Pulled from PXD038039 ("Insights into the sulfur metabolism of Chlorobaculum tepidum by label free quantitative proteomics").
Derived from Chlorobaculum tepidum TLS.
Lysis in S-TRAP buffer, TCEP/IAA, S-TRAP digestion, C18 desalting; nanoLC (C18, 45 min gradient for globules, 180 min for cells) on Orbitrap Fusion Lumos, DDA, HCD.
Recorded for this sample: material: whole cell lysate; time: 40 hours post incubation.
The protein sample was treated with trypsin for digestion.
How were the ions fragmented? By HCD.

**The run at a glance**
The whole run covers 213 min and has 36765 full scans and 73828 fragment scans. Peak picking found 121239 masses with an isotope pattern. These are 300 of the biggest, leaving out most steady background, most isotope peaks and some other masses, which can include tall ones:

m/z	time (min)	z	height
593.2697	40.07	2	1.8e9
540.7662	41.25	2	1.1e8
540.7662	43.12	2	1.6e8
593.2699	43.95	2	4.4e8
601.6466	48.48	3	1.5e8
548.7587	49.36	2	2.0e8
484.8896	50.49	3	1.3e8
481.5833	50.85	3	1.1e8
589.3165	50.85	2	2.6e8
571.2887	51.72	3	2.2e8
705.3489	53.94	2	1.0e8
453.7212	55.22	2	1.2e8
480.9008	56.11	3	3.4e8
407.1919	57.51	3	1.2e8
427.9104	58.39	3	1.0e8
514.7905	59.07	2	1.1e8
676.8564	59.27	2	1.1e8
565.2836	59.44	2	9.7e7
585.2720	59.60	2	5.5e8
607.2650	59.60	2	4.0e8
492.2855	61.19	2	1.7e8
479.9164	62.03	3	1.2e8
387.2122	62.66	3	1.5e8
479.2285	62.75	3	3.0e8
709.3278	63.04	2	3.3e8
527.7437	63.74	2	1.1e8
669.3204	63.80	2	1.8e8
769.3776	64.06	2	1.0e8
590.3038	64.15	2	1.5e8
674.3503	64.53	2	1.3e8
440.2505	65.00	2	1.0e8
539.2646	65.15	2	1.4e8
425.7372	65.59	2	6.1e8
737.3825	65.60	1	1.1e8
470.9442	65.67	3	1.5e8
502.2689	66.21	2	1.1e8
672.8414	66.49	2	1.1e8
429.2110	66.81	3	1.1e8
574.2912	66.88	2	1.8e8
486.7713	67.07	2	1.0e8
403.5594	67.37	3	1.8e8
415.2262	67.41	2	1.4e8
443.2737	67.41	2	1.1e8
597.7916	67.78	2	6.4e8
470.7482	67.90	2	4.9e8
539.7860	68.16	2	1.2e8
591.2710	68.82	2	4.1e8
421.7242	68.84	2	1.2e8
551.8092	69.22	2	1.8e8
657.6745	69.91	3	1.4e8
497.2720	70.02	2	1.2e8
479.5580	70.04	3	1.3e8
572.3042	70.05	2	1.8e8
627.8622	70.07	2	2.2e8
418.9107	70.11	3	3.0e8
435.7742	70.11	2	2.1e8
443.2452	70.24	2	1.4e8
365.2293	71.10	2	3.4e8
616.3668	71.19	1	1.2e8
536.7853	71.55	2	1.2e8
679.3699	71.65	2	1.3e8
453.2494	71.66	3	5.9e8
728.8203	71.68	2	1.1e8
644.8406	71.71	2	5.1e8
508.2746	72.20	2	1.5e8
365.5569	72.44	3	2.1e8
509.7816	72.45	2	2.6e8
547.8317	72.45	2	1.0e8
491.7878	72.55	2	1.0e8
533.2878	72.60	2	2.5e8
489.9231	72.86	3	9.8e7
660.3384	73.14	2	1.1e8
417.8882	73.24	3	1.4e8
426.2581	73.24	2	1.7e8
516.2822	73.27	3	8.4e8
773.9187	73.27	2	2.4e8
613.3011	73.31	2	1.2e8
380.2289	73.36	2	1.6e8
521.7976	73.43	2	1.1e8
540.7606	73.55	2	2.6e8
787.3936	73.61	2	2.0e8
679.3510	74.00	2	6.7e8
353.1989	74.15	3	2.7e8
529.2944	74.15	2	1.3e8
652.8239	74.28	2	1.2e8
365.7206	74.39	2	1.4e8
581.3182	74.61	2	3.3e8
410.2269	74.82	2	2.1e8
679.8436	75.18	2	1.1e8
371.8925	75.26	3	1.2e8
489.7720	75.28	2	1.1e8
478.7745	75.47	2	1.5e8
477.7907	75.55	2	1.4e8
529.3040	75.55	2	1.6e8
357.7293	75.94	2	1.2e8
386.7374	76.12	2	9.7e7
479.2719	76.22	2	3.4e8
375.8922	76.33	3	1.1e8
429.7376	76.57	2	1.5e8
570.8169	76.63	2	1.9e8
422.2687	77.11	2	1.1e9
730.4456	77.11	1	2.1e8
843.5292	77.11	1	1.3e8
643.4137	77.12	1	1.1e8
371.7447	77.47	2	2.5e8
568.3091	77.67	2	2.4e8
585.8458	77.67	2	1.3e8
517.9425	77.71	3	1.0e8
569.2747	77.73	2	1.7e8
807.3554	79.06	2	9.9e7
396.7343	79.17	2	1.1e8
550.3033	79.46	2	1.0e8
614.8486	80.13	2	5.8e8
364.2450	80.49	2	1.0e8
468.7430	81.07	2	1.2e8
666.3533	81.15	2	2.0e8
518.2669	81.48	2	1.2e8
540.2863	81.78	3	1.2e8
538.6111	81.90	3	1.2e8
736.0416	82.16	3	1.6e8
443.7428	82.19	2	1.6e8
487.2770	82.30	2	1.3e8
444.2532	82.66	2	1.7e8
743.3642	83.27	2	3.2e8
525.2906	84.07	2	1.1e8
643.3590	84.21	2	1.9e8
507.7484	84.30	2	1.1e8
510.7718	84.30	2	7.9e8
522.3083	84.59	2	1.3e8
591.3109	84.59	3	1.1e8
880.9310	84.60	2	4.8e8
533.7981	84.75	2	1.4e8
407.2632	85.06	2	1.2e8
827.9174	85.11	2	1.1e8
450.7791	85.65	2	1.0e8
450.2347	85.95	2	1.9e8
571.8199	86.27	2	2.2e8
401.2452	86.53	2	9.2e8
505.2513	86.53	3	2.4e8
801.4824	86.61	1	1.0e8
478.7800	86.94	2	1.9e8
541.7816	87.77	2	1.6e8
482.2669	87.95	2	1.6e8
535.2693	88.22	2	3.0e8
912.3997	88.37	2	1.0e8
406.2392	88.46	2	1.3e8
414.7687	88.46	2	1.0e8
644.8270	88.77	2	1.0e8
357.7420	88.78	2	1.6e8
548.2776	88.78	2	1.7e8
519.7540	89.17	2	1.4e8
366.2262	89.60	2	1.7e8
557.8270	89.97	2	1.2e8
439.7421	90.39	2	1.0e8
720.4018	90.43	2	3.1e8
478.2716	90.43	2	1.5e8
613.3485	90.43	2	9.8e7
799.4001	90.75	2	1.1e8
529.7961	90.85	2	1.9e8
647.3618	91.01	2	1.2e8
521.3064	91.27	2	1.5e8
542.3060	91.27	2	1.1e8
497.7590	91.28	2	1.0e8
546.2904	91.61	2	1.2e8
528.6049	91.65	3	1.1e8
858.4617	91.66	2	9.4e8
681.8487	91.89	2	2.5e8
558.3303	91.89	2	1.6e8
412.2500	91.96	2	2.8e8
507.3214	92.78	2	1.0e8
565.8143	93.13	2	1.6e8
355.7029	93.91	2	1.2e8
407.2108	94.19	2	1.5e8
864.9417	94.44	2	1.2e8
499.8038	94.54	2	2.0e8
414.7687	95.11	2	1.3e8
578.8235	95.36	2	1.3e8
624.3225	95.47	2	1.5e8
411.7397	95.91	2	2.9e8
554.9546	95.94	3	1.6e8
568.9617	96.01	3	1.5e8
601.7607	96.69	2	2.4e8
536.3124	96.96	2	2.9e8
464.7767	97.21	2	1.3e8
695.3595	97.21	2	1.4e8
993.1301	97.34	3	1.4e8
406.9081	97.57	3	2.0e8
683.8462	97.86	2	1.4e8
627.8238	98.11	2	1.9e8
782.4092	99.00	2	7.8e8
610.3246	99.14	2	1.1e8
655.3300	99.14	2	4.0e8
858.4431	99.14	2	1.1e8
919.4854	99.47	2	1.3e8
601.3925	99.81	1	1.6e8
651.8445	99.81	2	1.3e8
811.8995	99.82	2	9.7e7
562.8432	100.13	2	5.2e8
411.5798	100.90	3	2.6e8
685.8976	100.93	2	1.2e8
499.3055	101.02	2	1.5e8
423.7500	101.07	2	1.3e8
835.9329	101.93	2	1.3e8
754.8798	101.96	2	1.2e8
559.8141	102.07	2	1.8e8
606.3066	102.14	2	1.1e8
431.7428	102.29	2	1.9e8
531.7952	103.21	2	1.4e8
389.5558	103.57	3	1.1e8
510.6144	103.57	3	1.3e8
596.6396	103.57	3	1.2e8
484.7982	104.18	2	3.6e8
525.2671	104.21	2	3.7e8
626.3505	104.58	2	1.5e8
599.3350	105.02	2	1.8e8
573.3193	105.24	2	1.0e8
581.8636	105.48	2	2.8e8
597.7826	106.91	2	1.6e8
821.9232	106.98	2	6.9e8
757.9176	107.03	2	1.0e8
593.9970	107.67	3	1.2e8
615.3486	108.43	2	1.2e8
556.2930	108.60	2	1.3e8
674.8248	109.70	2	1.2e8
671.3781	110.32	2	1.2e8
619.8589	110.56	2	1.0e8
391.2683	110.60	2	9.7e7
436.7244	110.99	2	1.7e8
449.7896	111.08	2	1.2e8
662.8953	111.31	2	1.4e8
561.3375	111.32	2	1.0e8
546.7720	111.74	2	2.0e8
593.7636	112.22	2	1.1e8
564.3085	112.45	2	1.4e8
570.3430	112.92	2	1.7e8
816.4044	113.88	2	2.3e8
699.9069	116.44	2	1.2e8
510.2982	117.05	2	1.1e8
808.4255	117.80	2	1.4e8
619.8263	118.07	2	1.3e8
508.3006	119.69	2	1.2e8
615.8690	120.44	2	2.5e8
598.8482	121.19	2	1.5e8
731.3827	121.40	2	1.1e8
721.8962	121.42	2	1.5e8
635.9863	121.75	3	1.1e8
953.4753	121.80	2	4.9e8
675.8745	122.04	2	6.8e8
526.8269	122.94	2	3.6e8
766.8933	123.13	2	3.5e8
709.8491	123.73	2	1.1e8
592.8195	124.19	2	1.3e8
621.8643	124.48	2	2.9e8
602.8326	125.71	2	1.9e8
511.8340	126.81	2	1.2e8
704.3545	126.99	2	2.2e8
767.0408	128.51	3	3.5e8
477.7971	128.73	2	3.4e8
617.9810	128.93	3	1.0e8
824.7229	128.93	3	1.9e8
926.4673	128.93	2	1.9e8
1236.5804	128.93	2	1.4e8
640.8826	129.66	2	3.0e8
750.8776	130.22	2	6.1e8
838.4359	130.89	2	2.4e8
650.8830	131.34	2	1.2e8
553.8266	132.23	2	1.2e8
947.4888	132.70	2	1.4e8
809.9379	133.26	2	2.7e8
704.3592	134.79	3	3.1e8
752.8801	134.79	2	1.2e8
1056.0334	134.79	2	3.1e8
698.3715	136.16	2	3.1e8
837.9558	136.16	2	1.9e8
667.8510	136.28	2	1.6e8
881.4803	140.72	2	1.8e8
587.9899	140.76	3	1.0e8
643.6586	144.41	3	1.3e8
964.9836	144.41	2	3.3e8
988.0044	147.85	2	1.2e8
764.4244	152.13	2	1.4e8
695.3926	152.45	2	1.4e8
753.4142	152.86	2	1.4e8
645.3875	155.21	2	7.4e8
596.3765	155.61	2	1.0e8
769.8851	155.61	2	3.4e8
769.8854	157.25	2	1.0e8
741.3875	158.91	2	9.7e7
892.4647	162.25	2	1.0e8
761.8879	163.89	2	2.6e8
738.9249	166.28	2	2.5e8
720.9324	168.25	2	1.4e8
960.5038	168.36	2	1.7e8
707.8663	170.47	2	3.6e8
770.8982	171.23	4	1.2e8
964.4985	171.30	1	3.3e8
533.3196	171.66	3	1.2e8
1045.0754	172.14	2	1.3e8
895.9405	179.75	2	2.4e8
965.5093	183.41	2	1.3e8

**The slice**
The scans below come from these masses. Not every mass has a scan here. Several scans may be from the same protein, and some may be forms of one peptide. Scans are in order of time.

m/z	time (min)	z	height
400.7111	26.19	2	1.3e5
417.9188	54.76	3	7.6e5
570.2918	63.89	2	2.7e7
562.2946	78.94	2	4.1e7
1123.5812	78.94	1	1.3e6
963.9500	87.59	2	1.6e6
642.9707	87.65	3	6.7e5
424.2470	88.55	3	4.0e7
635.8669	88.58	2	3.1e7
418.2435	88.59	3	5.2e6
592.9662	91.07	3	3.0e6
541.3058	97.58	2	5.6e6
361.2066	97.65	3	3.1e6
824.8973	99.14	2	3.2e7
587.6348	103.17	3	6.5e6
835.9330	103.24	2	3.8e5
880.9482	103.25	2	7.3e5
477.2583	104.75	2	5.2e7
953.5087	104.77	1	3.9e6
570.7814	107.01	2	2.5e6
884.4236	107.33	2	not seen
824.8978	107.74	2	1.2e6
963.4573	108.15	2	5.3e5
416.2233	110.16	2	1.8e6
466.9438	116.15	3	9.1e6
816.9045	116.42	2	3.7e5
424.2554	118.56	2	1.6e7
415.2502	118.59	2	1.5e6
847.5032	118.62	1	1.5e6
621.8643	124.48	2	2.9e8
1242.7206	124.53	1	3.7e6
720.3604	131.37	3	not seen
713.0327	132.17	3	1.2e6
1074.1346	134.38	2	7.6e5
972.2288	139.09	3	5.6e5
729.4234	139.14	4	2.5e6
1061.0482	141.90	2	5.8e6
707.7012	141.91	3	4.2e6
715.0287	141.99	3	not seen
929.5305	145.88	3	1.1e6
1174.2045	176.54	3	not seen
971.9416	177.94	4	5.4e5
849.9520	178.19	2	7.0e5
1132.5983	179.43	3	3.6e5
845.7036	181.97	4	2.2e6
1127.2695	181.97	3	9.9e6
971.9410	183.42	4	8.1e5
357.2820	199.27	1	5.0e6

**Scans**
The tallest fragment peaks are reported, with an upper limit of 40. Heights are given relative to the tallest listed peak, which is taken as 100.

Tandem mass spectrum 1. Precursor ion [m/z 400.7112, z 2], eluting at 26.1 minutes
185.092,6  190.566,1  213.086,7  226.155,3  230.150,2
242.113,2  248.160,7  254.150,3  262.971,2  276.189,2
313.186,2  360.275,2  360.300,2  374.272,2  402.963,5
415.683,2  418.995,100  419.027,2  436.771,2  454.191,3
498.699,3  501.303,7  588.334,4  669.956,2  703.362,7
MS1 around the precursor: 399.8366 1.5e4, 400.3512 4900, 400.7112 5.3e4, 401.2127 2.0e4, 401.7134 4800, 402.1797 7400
Identified fragments:
248.16 y2
501.30 y5
588.33 y6
703.36 y7
213.09 b2
454.19 b5
230.15 y2-H2O
185.09 a2
242.11 int. SPG
254.15 int. PGV
Candidates, best first:
- PDSPGVTK 0.99

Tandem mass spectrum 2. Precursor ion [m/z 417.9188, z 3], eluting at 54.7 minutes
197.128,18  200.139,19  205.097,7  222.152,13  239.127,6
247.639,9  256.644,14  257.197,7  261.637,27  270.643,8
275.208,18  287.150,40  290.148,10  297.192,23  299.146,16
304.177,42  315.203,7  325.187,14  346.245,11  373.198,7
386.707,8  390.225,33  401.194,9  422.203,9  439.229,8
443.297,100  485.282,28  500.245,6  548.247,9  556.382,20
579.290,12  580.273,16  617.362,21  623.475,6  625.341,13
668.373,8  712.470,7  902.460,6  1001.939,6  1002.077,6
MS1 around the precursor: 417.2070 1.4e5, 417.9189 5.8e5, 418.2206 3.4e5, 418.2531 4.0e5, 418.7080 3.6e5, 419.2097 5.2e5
Identified fragments:
275.21 y2
346.25 y3
443.30 y4
222.15 y4^2
556.38 y5
712.47 y7
197.13 b2
325.19 b4
439.23 b5
257.20 y2-H2O
422.20 b5-NH3
579.29 b7-H2O
580.27 b7-NH3
297.19 a4
Candidates, best first:
- PVAGNTGVIPAKK 0.99

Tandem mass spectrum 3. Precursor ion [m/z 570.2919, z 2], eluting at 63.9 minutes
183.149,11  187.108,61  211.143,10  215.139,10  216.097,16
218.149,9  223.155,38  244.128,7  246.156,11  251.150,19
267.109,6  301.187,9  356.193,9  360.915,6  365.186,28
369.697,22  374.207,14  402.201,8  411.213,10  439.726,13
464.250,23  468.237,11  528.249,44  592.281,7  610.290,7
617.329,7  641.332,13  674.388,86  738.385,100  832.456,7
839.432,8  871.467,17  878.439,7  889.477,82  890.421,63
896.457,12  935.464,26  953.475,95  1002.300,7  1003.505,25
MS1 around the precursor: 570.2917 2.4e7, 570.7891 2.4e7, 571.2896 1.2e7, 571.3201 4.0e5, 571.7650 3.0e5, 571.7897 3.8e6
Identified fragments:
218.15 y2
365.19 y3
528.25 y4
641.33 y5
738.39 y6
369.70 y6^2
839.43 y7
896.46 y8
953.48 y9
187.11 b2
244.13 b3
402.20 b5
301.19 y3-CH4SO
464.25 y4-CH4SO
674.39 y6-CH4SO
411.21 y7-H2O^2
832.46 y8-CH4SO
878.44 y8-H2O
439.73 y8-H2O^2
889.48 y9-CH4SO
935.46 y9-H2O
468.24 y9-H2O^2
183.15 int. PI-CO
211.14 int. PI
216.10 int. GGT
374.21 int. PIY
592.28 int. PIYM[+15.9949]A
Candidates, best first:
- SVGGTPIYM[+15.9949]AK 0.99

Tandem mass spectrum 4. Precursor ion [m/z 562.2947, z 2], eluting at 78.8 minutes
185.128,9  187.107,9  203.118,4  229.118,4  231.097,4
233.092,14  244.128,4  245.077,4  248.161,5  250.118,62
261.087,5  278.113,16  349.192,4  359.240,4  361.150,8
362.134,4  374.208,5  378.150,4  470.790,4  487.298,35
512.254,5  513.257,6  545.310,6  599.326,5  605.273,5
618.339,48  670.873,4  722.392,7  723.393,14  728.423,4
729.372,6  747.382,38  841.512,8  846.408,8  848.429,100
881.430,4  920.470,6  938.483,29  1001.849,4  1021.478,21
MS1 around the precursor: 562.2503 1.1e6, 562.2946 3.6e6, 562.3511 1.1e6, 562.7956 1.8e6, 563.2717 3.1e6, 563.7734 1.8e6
Against scan 3, the neutral mass is about 15.99 Da lighter. Recurring here: that scan's b2 and b3. Shifted by that mass: that scan's y3 to 349.19, y4 to 512.25, y6 to 722.39.
Identified fragments:
349.19 y3
512.25 y4
722.39 y6
187.11 b2
244.13 b3
Candidates, best first:
- SVGGTPIYMAK 0.90
Probably co-isolated: NYTEMGAALR/2 at m/z 563.27, with b2 278.11, y3 359.24, y5 487.30, y6 618.34, y7 747.38, y8 848.43

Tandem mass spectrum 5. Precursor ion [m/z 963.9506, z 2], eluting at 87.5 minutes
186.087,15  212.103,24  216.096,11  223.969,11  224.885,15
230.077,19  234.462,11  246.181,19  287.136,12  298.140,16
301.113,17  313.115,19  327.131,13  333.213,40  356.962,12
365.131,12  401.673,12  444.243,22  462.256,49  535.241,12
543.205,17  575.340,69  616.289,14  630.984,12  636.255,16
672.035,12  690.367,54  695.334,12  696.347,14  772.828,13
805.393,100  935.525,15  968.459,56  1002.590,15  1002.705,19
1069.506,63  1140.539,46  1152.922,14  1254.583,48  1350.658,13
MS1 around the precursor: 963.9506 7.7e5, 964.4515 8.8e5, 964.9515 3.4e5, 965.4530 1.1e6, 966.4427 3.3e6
Identified fragments:
246.18 y2
333.21 y3
462.26 y4
575.34 y5
690.37 y6
805.39 y7
968.46 y8
1069.51 y9
1140.54 y10
1254.58 y11
444.24 y4-H2O
212.10 b3-H2O
327.13 b4-NH3
543.21 b6-NH3
186.09 int. AN
230.08 int. ND
287.14 int. TAN
301.11 int. AND
Candidates, best first:
- GTANDTLNATYN[+0.9840]DIESVK 0.99

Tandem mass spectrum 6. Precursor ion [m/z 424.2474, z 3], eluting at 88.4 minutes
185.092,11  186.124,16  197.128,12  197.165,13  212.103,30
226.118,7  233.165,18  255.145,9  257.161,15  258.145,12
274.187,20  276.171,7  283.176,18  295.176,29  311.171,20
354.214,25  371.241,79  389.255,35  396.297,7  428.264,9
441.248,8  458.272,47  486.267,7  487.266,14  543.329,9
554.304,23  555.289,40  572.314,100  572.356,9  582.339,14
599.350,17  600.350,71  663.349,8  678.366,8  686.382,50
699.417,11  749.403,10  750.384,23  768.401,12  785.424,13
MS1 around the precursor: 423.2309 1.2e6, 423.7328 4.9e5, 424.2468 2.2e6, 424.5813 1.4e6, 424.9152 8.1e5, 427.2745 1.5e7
Identified fragments:
274.19 y2
371.24 y3
186.12 y3^2
458.27 y4
572.31 y5
785.42 y8
276.17 b2
389.26 b3
543.33 b5
600.35 b6
699.42 b7
257.16 y2-NH3
354.21 y3-NH3
441.25 y4-NH3
554.30 y5-H2O
555.29 y5-NH3
768.40 y8-NH3
582.34 b6-H2O
572.36 a6
185.09 int. SP
197.13 int. PV
212.10 int. PGG
311.17 int. PGGV
Candidates, best first:
- KFIPGGVNSPVR 0.99

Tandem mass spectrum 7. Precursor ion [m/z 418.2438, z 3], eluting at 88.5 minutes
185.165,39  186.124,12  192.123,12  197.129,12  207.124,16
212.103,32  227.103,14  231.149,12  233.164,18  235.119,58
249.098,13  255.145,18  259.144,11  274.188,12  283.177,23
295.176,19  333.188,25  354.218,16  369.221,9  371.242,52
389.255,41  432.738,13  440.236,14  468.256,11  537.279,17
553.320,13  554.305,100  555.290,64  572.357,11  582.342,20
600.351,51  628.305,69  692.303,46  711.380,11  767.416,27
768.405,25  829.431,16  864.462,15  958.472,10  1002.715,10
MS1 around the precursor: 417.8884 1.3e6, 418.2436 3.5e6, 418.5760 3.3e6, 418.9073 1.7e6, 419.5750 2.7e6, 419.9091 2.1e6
Relative to scan 6, the neutral mass is about 18.01 Da lighter. Recurring here: scan 6's b3, b6, y2, y3 and y3^2. Moved by the same mass: that scan's y5 to 554.31, y8 to 767.42.
Identified fragments:
274.19 y2
371.24 y3
186.12 y3^2
554.31 y5
767.42 y8
864.46 y9
432.74 y9^2
389.26 b3
600.35 b6
537.28 y5-NH3
259.14 b2-NH3
582.34 b6-H2O
572.36 a6
212.10 int. PGG
Candidates, best first:
- KFIPGGVNS[-18.0106]PVR 0.85

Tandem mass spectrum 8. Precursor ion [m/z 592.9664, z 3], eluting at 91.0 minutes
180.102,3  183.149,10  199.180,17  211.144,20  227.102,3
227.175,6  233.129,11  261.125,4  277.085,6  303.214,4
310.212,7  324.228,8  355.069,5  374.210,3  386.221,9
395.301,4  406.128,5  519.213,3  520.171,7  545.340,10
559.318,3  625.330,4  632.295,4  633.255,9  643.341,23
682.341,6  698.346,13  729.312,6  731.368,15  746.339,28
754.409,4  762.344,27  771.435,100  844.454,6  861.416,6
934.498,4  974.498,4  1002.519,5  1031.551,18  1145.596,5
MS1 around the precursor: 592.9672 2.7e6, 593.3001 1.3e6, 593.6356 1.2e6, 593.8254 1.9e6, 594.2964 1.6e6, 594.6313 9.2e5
Identified fragments:
303.21 y2
545.34 y4
771.44 y6
386.22 y6^2
934.50 y7
1031.55 y8
1145.60 y9
227.18 b2
374.21 b3
632.30 b5
746.34 b6
754.41 y6-NH3
310.21 b3-CH4SO
682.34 b6-CH4SO
729.31 b6-NH3
199.18 a2
227.10 int. PE
261.13 int. LM[+15.9949]
277.09 int. M[+15.9949]E
406.13 int. M[+15.9949]EE
519.21 int. LM[+15.9949]EE
520.17 int. M[+15.9949]EEN
625.33 int. PELER
Candidates, best first:
- ILM[+15.9949]EENPYPELERK 0.99
Probably co-isolated: LASAIGDAEALR/2 at m/z 593.82, with y5 559.32, y7 731.37, y8 844.45, y10 1002.52

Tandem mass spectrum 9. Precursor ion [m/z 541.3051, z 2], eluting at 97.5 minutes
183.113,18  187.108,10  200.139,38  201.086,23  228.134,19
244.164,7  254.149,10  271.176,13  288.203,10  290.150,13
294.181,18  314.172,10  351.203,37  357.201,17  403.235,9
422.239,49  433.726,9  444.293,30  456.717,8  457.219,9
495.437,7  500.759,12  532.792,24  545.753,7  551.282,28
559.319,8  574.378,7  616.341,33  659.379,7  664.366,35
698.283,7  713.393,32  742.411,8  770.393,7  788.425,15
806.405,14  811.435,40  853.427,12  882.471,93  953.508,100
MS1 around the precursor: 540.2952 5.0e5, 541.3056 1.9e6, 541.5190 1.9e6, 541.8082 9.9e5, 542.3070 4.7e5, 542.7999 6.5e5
Identified fragments:
294.18 y2
351.20 y3
422.24 y4
551.28 y5
664.37 y6
811.44 y7
882.47 y8
953.51 y9
200.14 b2
271.18 b3
788.43 b8
183.11 b2-NH3
254.15 b3-NH3
713.39 b7-H2O
357.20 b7-H2O^2
532.79 prec-NH3^2
201.09 int. EA
290.15 int. AAF
314.17 int. LEA
403.24 int. AAFL
Candidates, best first:
- KAAFLEAGFK 0.99

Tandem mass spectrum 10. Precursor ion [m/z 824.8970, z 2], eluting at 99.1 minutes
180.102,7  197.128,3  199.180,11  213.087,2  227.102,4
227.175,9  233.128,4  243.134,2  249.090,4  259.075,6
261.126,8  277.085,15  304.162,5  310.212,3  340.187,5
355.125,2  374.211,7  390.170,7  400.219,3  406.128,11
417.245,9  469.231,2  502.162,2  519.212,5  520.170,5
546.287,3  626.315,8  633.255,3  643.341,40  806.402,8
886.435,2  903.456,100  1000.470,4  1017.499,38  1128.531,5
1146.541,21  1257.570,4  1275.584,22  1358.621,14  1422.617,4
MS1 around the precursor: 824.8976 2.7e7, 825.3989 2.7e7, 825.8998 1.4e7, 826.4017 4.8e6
Compared with scan 8, this peptide measures about 128.10 Da lighter. Recurring here: scan 8's b2 and b3. Shifted by that mass: scan 8's y4 to 417.25 (y3 here), y6 to 643.34 (y5 here), y7 to 806.40 (y6 here), y8 to 903.46 (y7 here), y9 to 1017.50 (y8 here).
Identified fragments:
304.16 y2
417.25 y3
546.29 y4
643.34 y5
806.40 y6
903.46 y7
1017.50 y8
1146.54 y9
1275.58 y10
1422.62 y11
227.18 b2
374.21 b3
400.22 y3-NH3
626.32 y5-NH3
886.44 y7-NH3
1000.47 y8-NH3
1128.53 y9-H2O
1257.57 y10-H2O
1358.62 y11-CH4SO
310.21 b3-CH4SO
199.18 a2
227.10 int. PE
243.13 int. EL
249.09 int. M[+15.9949]E-CO
259.08 int. M[+15.9949]E-H2O
261.13 int. LM[+15.9949]
277.09 int. M[+15.9949]E
340.19 int. PEL
390.17 int. LM[+15.9949]E
406.13 int. M[+15.9949]EE
469.23 int. PELE
519.21 int. LM[+15.9949]EE
520.17 int. M[+15.9949]EEN
Candidates, best first:
- ILM[+15.9949]EENPYPELER 0.99

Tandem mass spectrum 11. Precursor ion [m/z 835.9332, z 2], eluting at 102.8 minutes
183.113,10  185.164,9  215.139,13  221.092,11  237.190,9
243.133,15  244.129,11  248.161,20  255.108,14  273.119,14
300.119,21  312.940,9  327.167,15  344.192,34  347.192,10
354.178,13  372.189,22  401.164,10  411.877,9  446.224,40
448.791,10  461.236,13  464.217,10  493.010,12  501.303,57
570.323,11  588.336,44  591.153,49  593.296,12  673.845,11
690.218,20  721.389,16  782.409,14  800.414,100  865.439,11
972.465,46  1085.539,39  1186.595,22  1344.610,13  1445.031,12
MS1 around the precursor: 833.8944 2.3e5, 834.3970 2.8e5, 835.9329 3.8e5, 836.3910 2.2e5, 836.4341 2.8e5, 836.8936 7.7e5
Against scan 1, the neutral mass is about 870.44 Da heavier. The peaks in common include scan 1's y2, y5 and y6.
Identified fragments:
248.16 y2
501.30 y5
588.34 y6
800.41 y8
972.47 y10
1085.54 y11
1186.60 y12
273.12 b4
372.19 b5
570.32 y6-H2O
782.41 y8-H2O
255.11 b4-H2O
354.18 b5-H2O
344.19 a5
215.14 int. LT
244.13 int. SGV
300.12 int. PDS
Candidates, best first:
- AGSGVLTLGDPDSPGVTK 0.99

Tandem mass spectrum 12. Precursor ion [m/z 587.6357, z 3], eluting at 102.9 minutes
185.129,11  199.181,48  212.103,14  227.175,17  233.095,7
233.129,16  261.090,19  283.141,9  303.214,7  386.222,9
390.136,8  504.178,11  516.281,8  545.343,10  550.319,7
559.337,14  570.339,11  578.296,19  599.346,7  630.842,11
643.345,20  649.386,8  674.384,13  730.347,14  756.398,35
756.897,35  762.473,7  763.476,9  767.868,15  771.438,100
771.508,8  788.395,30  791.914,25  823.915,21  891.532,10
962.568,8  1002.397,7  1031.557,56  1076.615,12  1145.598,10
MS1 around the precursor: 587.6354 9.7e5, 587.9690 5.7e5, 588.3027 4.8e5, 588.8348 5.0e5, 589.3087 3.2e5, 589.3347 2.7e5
Against scan 8, this peptide measures about 15.99 Da lighter. Recurring here: scan 8's b2, y2, y4, y6, y6^2, y8 and y9. Moved by the same mass: that scan's b6 to 730.35.
Identified fragments:
303.21 y2
545.34 y4
674.38 y5
771.44 y6
386.22 y6^2
1031.56 y8
516.28 y8^2
1145.60 y9
767.87 y12^2
227.18 b2
730.35 b6
199.18 a2
212.10 int. NP
233.10 int. ME-CO
261.09 int. ME
390.14 int. MEE
504.18 int. MEEN
Candidates, best first:
- ILMEENPYPELERK 0.99

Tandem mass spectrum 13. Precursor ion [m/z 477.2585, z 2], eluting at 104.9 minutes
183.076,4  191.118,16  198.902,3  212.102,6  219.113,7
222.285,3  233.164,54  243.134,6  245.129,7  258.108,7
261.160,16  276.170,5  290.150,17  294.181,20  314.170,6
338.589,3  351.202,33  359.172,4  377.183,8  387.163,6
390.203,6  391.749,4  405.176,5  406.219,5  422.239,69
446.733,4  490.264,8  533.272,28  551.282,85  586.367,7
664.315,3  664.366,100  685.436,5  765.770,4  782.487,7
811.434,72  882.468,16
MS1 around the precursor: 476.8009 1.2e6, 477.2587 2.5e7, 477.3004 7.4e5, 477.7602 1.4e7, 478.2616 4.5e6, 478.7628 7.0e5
Compared with scan 9, the neutral mass is about 128.09 Da lighter. Recurring here: that scan's y2, y3, y4, y5, y6, y7 and y8.
Identified fragments:
294.18 y2
351.20 y3
422.24 y4
551.28 y5
664.37 y6
811.43 y7
406.22 y7^2
882.47 y8
290.15 b3
276.17 y2-H2O
533.27 y5-H2O
191.12 int. AF-CO
219.11 int. AF
233.16 int. FL-CO
243.13 int. LE
258.11 int. EAG
261.16 int. FL
314.17 int. LEA
390.20 int. FLE
405.18 int. EAGF
Candidates, best first:
- AAFLEAGFK 0.99

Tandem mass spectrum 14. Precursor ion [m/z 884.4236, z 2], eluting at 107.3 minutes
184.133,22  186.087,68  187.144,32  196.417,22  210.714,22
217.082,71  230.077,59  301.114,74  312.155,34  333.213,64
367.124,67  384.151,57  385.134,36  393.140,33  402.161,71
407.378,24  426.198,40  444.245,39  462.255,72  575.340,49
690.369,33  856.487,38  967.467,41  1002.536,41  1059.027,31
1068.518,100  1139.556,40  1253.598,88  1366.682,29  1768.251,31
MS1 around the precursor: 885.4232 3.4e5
Compared with scan 5, the neutral mass is about 159.05 Da lighter. The peaks in common include scan 5's y3, y4, y5 and y6.
Identified fragments:
333.21 y3
462.26 y4
575.34 y5
690.37 y6
967.47 y8
1068.52 y9
1139.56 y10
1253.60 y11
1366.68 y12
186.09 b2
301.11 b3
402.16 b4
444.25 y4-H2O
384.15 b4-H2O
385.13 b4-NH3
217.08 int. DT
230.08 int. ND
393.14 int. YND
Candidates, best first:
- ANDTLNATYNDIESVK 0.99

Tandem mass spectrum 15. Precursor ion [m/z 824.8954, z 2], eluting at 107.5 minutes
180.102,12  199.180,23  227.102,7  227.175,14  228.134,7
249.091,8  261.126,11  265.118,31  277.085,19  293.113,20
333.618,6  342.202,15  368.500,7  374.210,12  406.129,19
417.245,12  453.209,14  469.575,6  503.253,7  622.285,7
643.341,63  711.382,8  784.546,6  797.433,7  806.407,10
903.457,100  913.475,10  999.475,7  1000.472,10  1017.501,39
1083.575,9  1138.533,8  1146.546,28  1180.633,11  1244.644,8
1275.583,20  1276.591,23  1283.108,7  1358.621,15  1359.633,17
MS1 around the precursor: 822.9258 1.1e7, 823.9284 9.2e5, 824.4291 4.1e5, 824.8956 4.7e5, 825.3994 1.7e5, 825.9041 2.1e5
Same precursor as scan 10, but 8 min later. The peaks in common include that scan's b3, y3, y5, y6, y7, y8, y9 and y10.
Identified fragments:
417.25 y3
643.34 y5
806.41 y6
903.46 y7
1017.50 y8
1146.55 y9
1275.58 y10
227.18 b2
374.21 b3
503.25 b4
1000.47 y8-NH3
1358.62 y11-CH4SO
199.18 a2
227.10 int. PE
249.09 int. M[+15.9949]E-CO
261.13 int. LM[+15.9949]
277.09 int. M[+15.9949]E
406.13 int. M[+15.9949]EE
1276.59 y10 M+1
1359.63 y11-CH4SO M+1
Candidates, best first:
- ILM[+15.9949]EENPYPELER 0.99

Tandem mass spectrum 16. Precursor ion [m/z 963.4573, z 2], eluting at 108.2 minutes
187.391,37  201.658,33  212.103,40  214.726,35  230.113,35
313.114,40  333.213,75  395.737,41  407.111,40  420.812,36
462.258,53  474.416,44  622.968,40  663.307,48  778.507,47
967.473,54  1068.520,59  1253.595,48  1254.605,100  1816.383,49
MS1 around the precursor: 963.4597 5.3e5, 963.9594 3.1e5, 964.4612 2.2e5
Against scan 5, this peptide measures about 0.99 Da lighter. Recurring here: scan 5's y3 and y4. Shifted by that mass: scan 5's y8 to 967.47, y9 to 1068.52, y11 to 1253.60.
Identified fragments:
333.21 y3
462.26 y4
967.47 y8
1068.52 y9
1253.60 y11
230.11 b3
212.10 b3-H2O
Candidates, best first:
- GTANDTLNATYNDIESVK 0.90

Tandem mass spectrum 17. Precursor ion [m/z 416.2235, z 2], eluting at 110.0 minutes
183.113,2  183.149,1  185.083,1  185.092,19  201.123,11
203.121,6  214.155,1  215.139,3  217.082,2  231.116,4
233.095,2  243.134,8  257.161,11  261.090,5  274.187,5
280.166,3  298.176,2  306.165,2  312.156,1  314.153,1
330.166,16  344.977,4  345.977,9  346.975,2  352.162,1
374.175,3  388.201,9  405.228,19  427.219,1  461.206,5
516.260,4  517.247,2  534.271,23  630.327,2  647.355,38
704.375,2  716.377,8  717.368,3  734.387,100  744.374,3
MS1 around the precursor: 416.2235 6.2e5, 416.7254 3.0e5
Identified fragments:
274.19 y2
405.23 y3
534.27 y4
647.36 y5
734.39 y6
185.09 b2
298.18 b3
427.22 b4
257.16 y2-NH3
388.20 y3-NH3
516.26 y4-H2O
517.25 y4-NH3
630.33 y5-NH3
716.38 y6-H2O
280.17 b3-H2O
183.11 int. SL-H2O
201.12 int. SL
203.12 int. MV-CO
215.14 int. LE-CO
231.12 int. MV
233.10 int. EM-CO
243.13 int. LE
261.09 int. EM
312.16 int. SLE-H2O
330.17 int. SLE
374.18 int. LEM
461.21 int. SLEM
Candidates, best first:
- PSLEMVR 0.99

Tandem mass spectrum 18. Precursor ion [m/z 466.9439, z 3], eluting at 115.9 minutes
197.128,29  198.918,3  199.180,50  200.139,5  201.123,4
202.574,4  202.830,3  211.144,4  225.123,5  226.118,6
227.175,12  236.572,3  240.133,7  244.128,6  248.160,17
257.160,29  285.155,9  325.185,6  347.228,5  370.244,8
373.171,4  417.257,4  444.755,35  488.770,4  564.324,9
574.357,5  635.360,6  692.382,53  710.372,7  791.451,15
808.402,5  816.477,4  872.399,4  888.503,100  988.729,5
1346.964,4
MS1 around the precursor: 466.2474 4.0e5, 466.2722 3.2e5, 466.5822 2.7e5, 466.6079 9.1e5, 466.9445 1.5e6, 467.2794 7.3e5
Identified fragments:
417.26 y4
564.32 y5
635.36 y6
692.38 y7
791.45 y8
888.50 y9
444.76 y9^2
227.18 b2
199.18 a2
197.13 int. PV
211.14 int. LP
285.16 int. IGGG
325.19 int. GGLP
Candidates, best first:
- IIGGGLPVGAFGGKR 0.99

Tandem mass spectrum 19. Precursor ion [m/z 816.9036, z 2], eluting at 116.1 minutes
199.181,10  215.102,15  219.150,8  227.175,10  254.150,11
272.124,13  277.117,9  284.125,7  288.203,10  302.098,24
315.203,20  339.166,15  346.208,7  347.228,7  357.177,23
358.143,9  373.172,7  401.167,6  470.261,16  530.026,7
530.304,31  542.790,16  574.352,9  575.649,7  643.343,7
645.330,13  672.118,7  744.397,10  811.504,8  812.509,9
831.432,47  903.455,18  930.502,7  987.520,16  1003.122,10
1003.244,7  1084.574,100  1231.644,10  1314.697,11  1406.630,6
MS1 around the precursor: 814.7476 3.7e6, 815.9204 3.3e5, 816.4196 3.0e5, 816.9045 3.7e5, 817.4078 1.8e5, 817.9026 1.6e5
Identified fragments:
288.20 y2
530.30 y6
645.33 y7
744.40 y8
831.43 y9
930.50 y10
987.52 y11
1084.57 y12
542.79 y12^2
1231.64 y13
215.10 b2
272.12 b3
401.17 b4
373.17 a4
254.15 int. PGV
277.12 int. EF
302.10 int. DGE
Candidates, best first:
- VDGEFPGVSVDAGGGLR with an M+1 precursor 0.90

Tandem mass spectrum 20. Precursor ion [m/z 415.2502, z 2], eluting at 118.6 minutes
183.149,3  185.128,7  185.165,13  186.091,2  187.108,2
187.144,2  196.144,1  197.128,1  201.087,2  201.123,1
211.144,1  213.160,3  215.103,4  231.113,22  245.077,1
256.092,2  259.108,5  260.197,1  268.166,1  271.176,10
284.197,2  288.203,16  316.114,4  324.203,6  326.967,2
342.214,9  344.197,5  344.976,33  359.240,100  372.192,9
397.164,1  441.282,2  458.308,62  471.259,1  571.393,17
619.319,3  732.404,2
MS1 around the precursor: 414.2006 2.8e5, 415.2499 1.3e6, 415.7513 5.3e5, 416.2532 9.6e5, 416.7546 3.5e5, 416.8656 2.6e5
Identified fragments:
288.20 y2
359.24 y3
458.31 y4
571.39 y5
259.11 b2
372.19 b3
471.26 b4
271.18 y2-NH3
342.21 y3-NH3
441.28 y4-NH3
231.11 a2
344.20 a3
185.13 int. AL
185.17 int. LV-CO
213.16 int. LV
284.20 int. LVA
Candidates, best first:
- [-18.0106]-EFLVALR 0.75

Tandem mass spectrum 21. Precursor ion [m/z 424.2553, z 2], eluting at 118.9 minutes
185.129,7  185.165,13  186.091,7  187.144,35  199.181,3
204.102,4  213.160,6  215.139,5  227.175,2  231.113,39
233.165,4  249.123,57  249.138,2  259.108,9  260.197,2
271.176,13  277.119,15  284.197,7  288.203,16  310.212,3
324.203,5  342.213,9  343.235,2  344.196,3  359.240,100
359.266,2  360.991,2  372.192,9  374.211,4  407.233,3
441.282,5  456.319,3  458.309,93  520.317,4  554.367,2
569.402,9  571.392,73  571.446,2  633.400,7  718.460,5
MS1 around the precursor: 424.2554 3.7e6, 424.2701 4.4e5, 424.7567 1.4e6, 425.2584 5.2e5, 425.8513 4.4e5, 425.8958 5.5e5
Identified fragments:
288.20 y2
359.24 y3
458.31 y4
571.39 y5
718.46 y6
277.12 b2
271.18 y2-NH3
342.21 y3-NH3
441.28 y4-NH3
554.37 y5-NH3
259.11 b2-H2O
372.19 b3-H2O
249.12 a2
185.13 int. AL
185.17 int. LV-CO
213.16 int. LV
284.20 int. LVA
Candidates, best first:
- EFLVALR 0.99

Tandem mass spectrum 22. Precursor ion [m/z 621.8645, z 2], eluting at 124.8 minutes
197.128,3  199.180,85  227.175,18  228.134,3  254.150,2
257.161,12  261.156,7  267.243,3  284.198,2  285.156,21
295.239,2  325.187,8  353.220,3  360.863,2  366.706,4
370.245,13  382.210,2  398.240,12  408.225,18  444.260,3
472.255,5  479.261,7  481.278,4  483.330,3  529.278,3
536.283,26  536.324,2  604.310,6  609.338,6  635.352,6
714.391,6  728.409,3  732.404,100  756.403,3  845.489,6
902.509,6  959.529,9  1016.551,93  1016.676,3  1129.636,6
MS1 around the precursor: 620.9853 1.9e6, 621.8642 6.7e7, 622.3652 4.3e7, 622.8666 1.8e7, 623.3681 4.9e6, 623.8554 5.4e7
Against scan 18, this peptide measures about 156.10 Da lighter. Shared peaks include that scan's b2. Moved by the same mass: scan 18's y4 to 261.16 (y3 here), y5 to 408.23 (y4 here), y6 to 479.26 (y5 here), y7 to 536.28 (y6 here), y8 to 635.35 (y7 here).
Identified fragments:
261.16 y3
408.23 y4
479.26 y5
536.28 y6
635.35 y7
732.40 y8
366.71 y8^2
845.49 y9
902.51 y10
959.53 y11
1016.55 y12
1129.64 y13
227.18 b2
284.20 b3
398.24 b5
199.18 a2
370.25 a5
197.13 int. PV
228.13 int. IGG
254.15 int. PVG
285.16 int. IGGG
325.19 int. GGLP
472.26 int. PVGAF
529.28 int. PVGAFG
Candidates, best first:
- IIGGGLPVGAFGGK 0.99

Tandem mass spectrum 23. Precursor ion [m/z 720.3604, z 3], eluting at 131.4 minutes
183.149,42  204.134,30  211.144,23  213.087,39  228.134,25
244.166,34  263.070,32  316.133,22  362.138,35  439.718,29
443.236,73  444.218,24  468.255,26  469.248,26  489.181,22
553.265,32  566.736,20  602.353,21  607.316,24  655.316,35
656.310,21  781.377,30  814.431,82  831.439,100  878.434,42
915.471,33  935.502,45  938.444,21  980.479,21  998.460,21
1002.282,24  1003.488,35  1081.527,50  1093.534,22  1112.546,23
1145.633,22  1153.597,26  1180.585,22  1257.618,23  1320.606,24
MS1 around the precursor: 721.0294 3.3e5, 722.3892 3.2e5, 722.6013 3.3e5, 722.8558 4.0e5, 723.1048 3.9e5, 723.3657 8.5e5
Identified fragments:
204.13 y2
553.27 y5
781.38 y7
878.43 y8
439.72 y8^2
938.44 y18^2
1081.53 b11
602.35 y6-CH4SO
814.43 y8-CH4SO
Candidates, best first:
- VALGGAQELYGVTPDLTTM[+15.9949]GK and a sodium ion in place of a proton (+21.982 Da), position not fixed by the fragments 0.40

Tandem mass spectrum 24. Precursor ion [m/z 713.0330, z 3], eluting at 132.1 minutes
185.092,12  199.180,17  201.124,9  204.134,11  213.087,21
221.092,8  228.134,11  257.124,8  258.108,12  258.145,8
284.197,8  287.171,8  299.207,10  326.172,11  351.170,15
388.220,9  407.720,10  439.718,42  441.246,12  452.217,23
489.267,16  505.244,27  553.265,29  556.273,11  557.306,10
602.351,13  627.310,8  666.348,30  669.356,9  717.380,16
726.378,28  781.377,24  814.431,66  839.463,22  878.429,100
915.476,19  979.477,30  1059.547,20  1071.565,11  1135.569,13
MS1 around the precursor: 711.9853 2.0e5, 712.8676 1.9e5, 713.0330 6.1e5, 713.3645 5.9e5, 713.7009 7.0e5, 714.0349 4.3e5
Identified fragments:
204.13 y2
351.17 y3
452.22 y4
553.27 y5
666.35 y6
781.38 y7
878.43 y8
439.72 y8^2
979.48 y9
1135.57 y11
284.20 b3
726.38 b8
839.46 b9
1059.55 b11
287.17 y3-CH4SO
388.22 y4-CH4SO
489.27 y5-CH4SO
602.35 y6-CH4SO
717.38 y7-CH4SO
814.43 y8-CH4SO
407.72 y8-CH4SO^2
915.48 y9-CH4SO
1071.57 y11-CH4SO
185.09 int. PD-CO
201.12 int. VT
213.09 int. PD
221.09 int. YG
228.13 int. LGG
257.12 int. GAQ
258.11 int. QE
258.15 int. GVT
326.17 int. PDL
Candidates, best first:
- VALGGAQELYGVTPDLTTM[+15.9949]GK 0.99

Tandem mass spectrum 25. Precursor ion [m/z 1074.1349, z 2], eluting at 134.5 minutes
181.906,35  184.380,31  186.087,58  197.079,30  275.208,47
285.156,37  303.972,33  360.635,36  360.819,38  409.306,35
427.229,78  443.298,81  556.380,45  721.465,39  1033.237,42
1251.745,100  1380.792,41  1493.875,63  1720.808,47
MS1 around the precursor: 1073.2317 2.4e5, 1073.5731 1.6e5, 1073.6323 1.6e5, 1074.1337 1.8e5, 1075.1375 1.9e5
Identified fragments:
275.21 y2
443.30 y4
556.38 y5
1251.75 y13
1380.79 y14
1493.88 y15
186.09 b2
285.16 b3
427.23 b5
Candidates, best first:
- GQVAAIIIEPVAGNTGVIPAKK with an M+1 precursor 0.90

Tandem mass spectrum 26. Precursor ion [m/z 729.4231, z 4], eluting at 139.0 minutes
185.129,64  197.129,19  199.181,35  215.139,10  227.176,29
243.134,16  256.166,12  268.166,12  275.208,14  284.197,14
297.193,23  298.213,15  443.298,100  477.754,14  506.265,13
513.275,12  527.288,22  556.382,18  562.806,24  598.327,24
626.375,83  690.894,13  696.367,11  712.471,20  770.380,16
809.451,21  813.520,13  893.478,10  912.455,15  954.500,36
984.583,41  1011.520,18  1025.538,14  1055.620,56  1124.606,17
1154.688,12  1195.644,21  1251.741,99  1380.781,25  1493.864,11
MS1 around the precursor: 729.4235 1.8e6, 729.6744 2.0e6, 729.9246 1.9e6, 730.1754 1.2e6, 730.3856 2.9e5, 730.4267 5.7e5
Compared with scan 2, this peptide measures about 1662.93 Da heavier. The peaks in common include scan 2's y2, y4, y5 and y7.
Identified fragments:
275.21 y2
443.30 y4
556.38 y5
712.47 y7
813.52 y8
984.58 y10
1055.62 y11
1154.69 y12
1251.74 y13
626.38 y13^2
1380.78 y14
690.89 y14^2
1493.86 y15
185.13 b2
284.20 b3
954.50 b9
477.75 b9^2
1124.61 b11
562.81 b11^2
1195.64 b12
598.33 b12^2
197.13 int. PV
199.18 int. II-CO
215.14 int. IE-CO
227.18 int. II
243.13 int. IE
256.17 int. AAI
268.17 int. PVA
297.19 int. PAK
298.21 int. AII
Candidates, best first:
- AIVNENKGQVAAIIIEPVAGNTGVIPAKK 0.98

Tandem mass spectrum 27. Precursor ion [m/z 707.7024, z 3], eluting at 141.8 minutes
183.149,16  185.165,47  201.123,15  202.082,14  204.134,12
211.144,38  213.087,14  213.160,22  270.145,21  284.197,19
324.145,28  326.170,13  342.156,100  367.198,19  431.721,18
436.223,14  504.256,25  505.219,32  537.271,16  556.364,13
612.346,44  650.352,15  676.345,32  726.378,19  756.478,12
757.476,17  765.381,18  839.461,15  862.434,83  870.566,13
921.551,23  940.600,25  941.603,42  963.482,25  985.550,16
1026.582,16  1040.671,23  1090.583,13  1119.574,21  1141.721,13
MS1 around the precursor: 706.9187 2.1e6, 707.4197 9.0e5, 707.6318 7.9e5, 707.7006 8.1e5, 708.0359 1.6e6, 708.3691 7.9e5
Compared with scan 24, this peptide measures about 15.99 Da lighter. Shared peaks include scan 24's b3, b8, b9 and y2. Shifted by that mass: scan 24's y4 to 436.22, y5 to 537.27, y6 to 650.35, y7 to 765.38, y8 to 862.43.
Identified fragments:
204.13 y2
436.22 y4
537.27 y5
650.35 y6
765.38 y7
862.43 y8
431.72 y8^2
963.48 y9
1119.57 y11
284.20 b3
726.38 b8
839.46 b9
326.17 int. PDL
Candidates, best first:
- VALGGAQELYGVTPDLTTMGK 0.99

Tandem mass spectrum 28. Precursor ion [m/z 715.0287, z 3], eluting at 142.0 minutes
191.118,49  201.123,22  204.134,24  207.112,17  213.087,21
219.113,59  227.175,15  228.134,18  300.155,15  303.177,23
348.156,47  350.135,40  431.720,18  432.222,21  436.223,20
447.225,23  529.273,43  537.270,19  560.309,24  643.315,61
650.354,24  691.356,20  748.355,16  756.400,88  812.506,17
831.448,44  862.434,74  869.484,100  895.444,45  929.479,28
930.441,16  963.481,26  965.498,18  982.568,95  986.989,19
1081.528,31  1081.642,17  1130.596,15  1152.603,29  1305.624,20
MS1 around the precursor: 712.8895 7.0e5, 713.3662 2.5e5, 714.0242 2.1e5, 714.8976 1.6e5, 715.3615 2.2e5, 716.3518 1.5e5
Compared with scan 27, the neutral mass is about 21.98 Da heavier. Recurring here: scan 27's y2, y4, y5, y6, y8, y8^2 and y9. Moved by the same mass: scan 27's b8 to 748.36.
Identified fragments:
204.13 y2
436.22 y4
537.27 y5
650.35 y6
862.43 y8
431.72 y8^2
963.48 y9
930.44 y18^2
986.99 y19^2
748.36 b8
1081.53 b11
228.13 int. LGG
447.23 int. LTTM
Candidates, best first:
- VALGGAQELYGVTPDLTTMGK with a sodium ion in place of a proton (+21.982 Da); the site is not settled 0.90

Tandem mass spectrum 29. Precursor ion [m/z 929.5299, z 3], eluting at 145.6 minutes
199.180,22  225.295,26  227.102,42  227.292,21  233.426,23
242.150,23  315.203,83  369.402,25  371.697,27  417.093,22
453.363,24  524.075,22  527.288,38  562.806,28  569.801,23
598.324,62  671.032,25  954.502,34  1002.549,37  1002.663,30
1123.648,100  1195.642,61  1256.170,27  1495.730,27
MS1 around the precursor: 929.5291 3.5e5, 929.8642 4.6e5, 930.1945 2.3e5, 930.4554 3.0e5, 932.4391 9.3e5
Against scan 26, the neutral mass is about 128.10 Da lighter. Recurring here: scan 26's b9, b11^2, b12 and b12^2. Shifted by that mass: that scan's y4 to 315.20 (y3 here), y13 to 1123.65 (y12 here).
Identified fragments:
315.20 y3
1123.65 y12
527.29 b5
954.50 b9
562.81 b11^2
1195.64 b12
598.32 b12^2
227.10 int. EP
242.15 int. VAA
Candidates, best first:
- AIVNENKGQVAAIIIEPVAGNTGVIPAK 0.60

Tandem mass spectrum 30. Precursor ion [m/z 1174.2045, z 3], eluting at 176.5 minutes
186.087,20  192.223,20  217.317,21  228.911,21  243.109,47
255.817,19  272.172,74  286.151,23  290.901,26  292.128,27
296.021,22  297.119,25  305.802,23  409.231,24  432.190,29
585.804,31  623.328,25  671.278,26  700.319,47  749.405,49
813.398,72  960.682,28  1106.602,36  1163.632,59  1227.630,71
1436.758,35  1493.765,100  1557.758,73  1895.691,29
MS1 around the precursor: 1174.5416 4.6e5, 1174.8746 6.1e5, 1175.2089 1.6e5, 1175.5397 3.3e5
Identified fragments:
272.17 y2
409.23 y3
700.32 y6
813.40 y7
585.80 y10^2
1227.63 y11
1557.76 y14
186.09 b2
243.11 b3
749.41 y7-CH4SO
1163.63 y11-CH4SO
1493.77 y14-CH4SO
297.12 b4-NH3
292.13 int. GAY
Candidates, best first:
- GQGAYMTDVDGNTYLDYVGSWGPFILGSM[+15.9949]HPR 0.90

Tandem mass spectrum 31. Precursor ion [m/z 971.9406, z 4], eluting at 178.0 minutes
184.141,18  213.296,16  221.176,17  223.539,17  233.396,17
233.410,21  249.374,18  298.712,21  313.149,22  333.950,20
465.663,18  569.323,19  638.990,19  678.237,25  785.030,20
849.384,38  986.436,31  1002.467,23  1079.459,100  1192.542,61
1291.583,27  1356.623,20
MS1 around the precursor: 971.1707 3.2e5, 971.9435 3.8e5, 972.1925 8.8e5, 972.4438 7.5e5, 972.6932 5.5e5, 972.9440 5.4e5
Identified fragments:
849.38 y7
986.44 y8
1291.58 y11
1079.46 b9
1192.54 b10
313.15 int. PSQ
Candidates, best first:
- YFHSMLDQGIYLAPSQFEAM[+15.9949]FTSFAHTDEDLEK 0.60

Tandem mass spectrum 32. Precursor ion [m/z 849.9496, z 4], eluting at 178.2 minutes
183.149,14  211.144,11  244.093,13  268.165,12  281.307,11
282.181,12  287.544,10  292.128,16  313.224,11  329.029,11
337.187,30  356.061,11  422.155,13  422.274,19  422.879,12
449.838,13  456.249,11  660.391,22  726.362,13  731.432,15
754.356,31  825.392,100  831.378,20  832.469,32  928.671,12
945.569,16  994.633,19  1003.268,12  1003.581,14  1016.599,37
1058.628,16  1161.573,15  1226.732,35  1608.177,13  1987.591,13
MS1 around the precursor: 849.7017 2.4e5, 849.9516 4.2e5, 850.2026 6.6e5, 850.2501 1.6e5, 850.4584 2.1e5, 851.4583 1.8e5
Identified fragments:
660.39 y6
731.43 y7
832.47 y8
945.57 y9
1016.60 y10
1226.73 y12
754.36 b6
825.39 b7
1161.57 b11-H2O
726.36 a6
183.15 int. PL-CO
211.14 int. PL
244.09 int. EN
268.17 int. PLG
282.18 int. IAP
292.13 int. YQ
Candidates, best first:
- HIM[+15.9949]ENIAPLGSVYQAGTLSGN[+0.9840]PLALTAGLETLK 0.50
- HIM[+15.9949]ENIAPLGSVYQAGTLSGNPLALTAGLETLK with an M+1 precursor 0.20
- HIM[+15.9949]ENIAPLGSVYQ[+0.9840]AGTLSGNPLALTAGLETLK 0.15

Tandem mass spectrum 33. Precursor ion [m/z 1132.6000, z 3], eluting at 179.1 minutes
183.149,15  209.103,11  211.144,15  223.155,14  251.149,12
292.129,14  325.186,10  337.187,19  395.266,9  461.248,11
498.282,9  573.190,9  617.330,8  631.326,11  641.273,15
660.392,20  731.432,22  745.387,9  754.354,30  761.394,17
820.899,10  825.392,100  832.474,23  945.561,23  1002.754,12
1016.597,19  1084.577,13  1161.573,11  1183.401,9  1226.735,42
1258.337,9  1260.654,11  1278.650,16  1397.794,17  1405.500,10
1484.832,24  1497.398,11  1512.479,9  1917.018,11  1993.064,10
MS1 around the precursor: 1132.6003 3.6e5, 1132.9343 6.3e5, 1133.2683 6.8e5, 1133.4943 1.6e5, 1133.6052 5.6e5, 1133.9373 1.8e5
Identified fragments:
660.39 y6
731.43 y7
832.47 y8
945.56 y9
1016.60 y10
1226.74 y12
1397.79 y14
1484.83 y15
251.15 b2
641.27 b5
754.35 b6
825.39 b7
1278.65 b12
761.39 b7-CH4SO
1161.57 b11-H2O
223.16 a2
183.15 int. PL-CO
211.14 int. PL
292.13 int. YQ
325.19 int. NPL
395.27 int. IAPL
617.33 int. PLGSVY
Candidates, best first:
- HIM[+15.9949]ENIAPLGSVYQAGTLSGNPLALTAGLETLK 0.90

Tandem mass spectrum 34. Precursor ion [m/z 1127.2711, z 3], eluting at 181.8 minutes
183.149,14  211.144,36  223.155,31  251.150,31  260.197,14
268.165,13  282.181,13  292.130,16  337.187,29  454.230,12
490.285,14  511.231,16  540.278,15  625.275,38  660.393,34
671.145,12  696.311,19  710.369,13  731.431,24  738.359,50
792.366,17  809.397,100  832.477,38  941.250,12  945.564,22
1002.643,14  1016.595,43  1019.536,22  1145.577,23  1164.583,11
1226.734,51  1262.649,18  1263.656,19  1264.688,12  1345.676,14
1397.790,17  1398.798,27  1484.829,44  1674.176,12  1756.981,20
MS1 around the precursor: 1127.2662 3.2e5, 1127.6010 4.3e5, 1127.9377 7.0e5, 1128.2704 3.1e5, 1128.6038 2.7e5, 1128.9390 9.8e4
Relative to scan 33, this peptide measures about 15.99 Da lighter. The peaks in common include that scan's y6, y7, y8, y9, y10, y12, y14 and y15. Moved by the same mass: that scan's b5 to 625.28, b6 to 738.36, b7 to 809.40, b12 to 1262.65.
Identified fragments:
260.20 y2
490.29 y4
660.39 y6
731.43 y7
832.48 y8
945.56 y9
1016.60 y10
1226.73 y12
1397.79 y14
1484.83 y15
251.15 b2
511.23 b4
625.28 b5
738.36 b6
809.40 b7
1019.54 b9
1262.65 b12
792.37 b7-NH3
1145.58 b11-H2O
223.16 a2
710.37 a6
183.15 int. PL-CO
211.14 int. PL
268.17 int. PLG
282.18 int. IAP
292.13 int. YQ
1263.66 b12 M+1
1398.80 y14 M+1
Candidates, best first:
- HIMENIAPLGSVYQAGTLSGNPLALTAGLETLK 0.99

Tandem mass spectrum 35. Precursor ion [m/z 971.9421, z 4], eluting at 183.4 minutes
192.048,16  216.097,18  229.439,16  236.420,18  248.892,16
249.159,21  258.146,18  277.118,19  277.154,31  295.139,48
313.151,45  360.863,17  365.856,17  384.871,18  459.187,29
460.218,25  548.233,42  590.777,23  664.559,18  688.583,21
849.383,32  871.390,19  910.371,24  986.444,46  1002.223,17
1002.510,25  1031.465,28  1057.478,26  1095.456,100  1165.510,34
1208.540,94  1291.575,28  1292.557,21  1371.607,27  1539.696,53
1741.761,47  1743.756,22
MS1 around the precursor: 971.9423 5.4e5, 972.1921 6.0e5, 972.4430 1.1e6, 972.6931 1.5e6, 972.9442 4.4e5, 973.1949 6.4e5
Identified fragments:
849.38 y7
986.44 y8
1057.48 y9
1291.58 y11
1539.70 y13
1741.76 y15
871.39 y15^2
1165.51 y20^2
910.37 b7
1095.46 b9
548.23 b9^2
1208.54 b10
1371.61 b11
258.15 y2-H2O
216.10 int. SQ
249.16 int. IY-CO
277.12 int. FE
277.15 int. IY
295.14 int. PSQ-H2O
313.15 int. PSQ
460.22 int. PSQF
Candidates, best first:
- YFHSM[+15.9949]LDQGIYLAPSQFEAMFTSFAHTDEDLEK 0.90

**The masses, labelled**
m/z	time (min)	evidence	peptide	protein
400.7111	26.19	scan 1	PDSPGVTK	hemL
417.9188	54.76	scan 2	PVAGNTGVIPAKK	hemL
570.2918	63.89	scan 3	SVGGTPIYM[+15.9949]AK	hemL
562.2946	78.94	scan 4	SVGGTPIYMAK	hemL
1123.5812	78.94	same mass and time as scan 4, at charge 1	SVGGTPIYMAK	hemL
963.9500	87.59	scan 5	GTANDTLNATYN[+0.9840]DIESVK	hemL
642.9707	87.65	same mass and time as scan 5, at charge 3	GTANDTLNATYN[+0.9840]DIESVK	hemL
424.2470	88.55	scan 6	KFIPGGVNSPVR	hemL
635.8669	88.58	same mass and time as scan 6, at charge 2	KFIPGGVNSPVR	hemL
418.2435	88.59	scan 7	KFIPGGVNS[-18.0106]PVR	hemL
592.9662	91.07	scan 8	ILM[+15.9949]EENPYPELERK	hemL
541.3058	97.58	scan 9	KAAFLEAGFK	hemL
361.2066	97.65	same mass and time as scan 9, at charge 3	KAAFLEAGFK	hemL
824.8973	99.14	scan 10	ILM[+15.9949]EENPYPELER	hemL
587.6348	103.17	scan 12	ILMEENPYPELERK	hemL
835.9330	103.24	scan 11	AGSGVLTLGDPDSPGVTK	hemL
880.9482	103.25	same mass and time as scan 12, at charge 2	ILMEENPYPELERK	hemL
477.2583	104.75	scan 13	AAFLEAGFK	hemL
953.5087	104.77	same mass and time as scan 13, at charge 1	AAFLEAGFK	hemL
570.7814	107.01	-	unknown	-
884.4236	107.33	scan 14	ANDTLNATYNDIESVK	hemL
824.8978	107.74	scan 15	ILM[+15.9949]EENPYPELER	hemL
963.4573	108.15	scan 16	GTANDTLNATYNDIESVK	hemL
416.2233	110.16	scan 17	PSLEMVR	hemL
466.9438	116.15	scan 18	IIGGGLPVGAFGGKR	hemL
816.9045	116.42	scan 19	VDGEFPGVSVDAGGGLR with an M+1 precursor	fmoA
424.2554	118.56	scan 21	EFLVALR	hemL
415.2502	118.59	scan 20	[-18.0106]-EFLVALR (uncertain)	hemL, if the peptide is right
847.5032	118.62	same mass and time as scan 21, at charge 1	EFLVALR	hemL
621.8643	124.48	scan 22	IIGGGLPVGAFGGK	hemL
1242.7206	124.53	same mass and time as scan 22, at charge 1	IIGGGLPVGAFGGK	hemL
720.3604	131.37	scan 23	VALGGAQELYGVTPDLTTM[+15.9949]GK plus a sodium ion in place of a proton (+21.982 Da), site not determined (only a guess)	hemL, if the peptide is right
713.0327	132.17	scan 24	VALGGAQELYGVTPDLTTM[+15.9949]GK	hemL
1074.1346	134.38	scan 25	GQVAAIIIEPVAGNTGVIPAKK with an M+1 precursor	hemL
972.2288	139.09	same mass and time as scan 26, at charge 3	AIVNENKGQVAAIIIEPVAGNTGVIPAKK	hemL
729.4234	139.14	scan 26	AIVNENKGQVAAIIIEPVAGNTGVIPAKK	hemL
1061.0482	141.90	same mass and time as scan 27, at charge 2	VALGGAQELYGVTPDLTTMGK	hemL
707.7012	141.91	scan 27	VALGGAQELYGVTPDLTTMGK	hemL
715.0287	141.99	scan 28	VALGGAQELYGVTPDLTTMGK with a sodium ion in place of a proton (+21.982 Da); the site is not settled	hemL
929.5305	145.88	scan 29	AIVNENKGQVAAIIIEPVAGNTGVIPAK (uncertain)	hemL, if the peptide is right
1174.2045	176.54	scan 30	GQGAYMTDVDGNTYLDYVGSWGPFILGSM[+15.9949]HPR	hemL
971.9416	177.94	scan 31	YFHSMLDQGIYLAPSQFEAM[+15.9949]FTSFAHTDEDLEK (uncertain)	hemL, if the peptide is right
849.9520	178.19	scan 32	HIM[+15.9949]ENIAPLGSVYQAGTLSGN[+0.9840]PLALTAGLETLK (uncertain)	hemL
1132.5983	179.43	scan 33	HIM[+15.9949]ENIAPLGSVYQAGTLSGNPLALTAGLETLK	hemL
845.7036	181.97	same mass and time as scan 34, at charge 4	HIMENIAPLGSVYQAGTLSGNPLALTAGLETLK	hemL
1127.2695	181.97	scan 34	HIMENIAPLGSVYQAGTLSGNPLALTAGLETLK	hemL
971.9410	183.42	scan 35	YFHSM[+15.9949]LDQGIYLAPSQFEAMFTSFAHTDEDLEK	hemL
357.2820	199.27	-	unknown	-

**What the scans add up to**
- Scans 1, 2, 3, 4, 5, 6, 7, 8, 9, 10, 11, 12, 13, 14, 15, 16, 17, 18, 21, 22, 24, 25, 26, 27, 28, 30, 32, 33, 34 and 35: 21 peptides of Glutamate-1-semialdehyde 2,1-aminomutase (hemL, Q8KAQ7). These scans cover residues 16-27, 31-73, 108-114, 157-228, 249-340 and 385-417 of its 431 residues. Scans 20, 23, 29 and 31 may belong here too.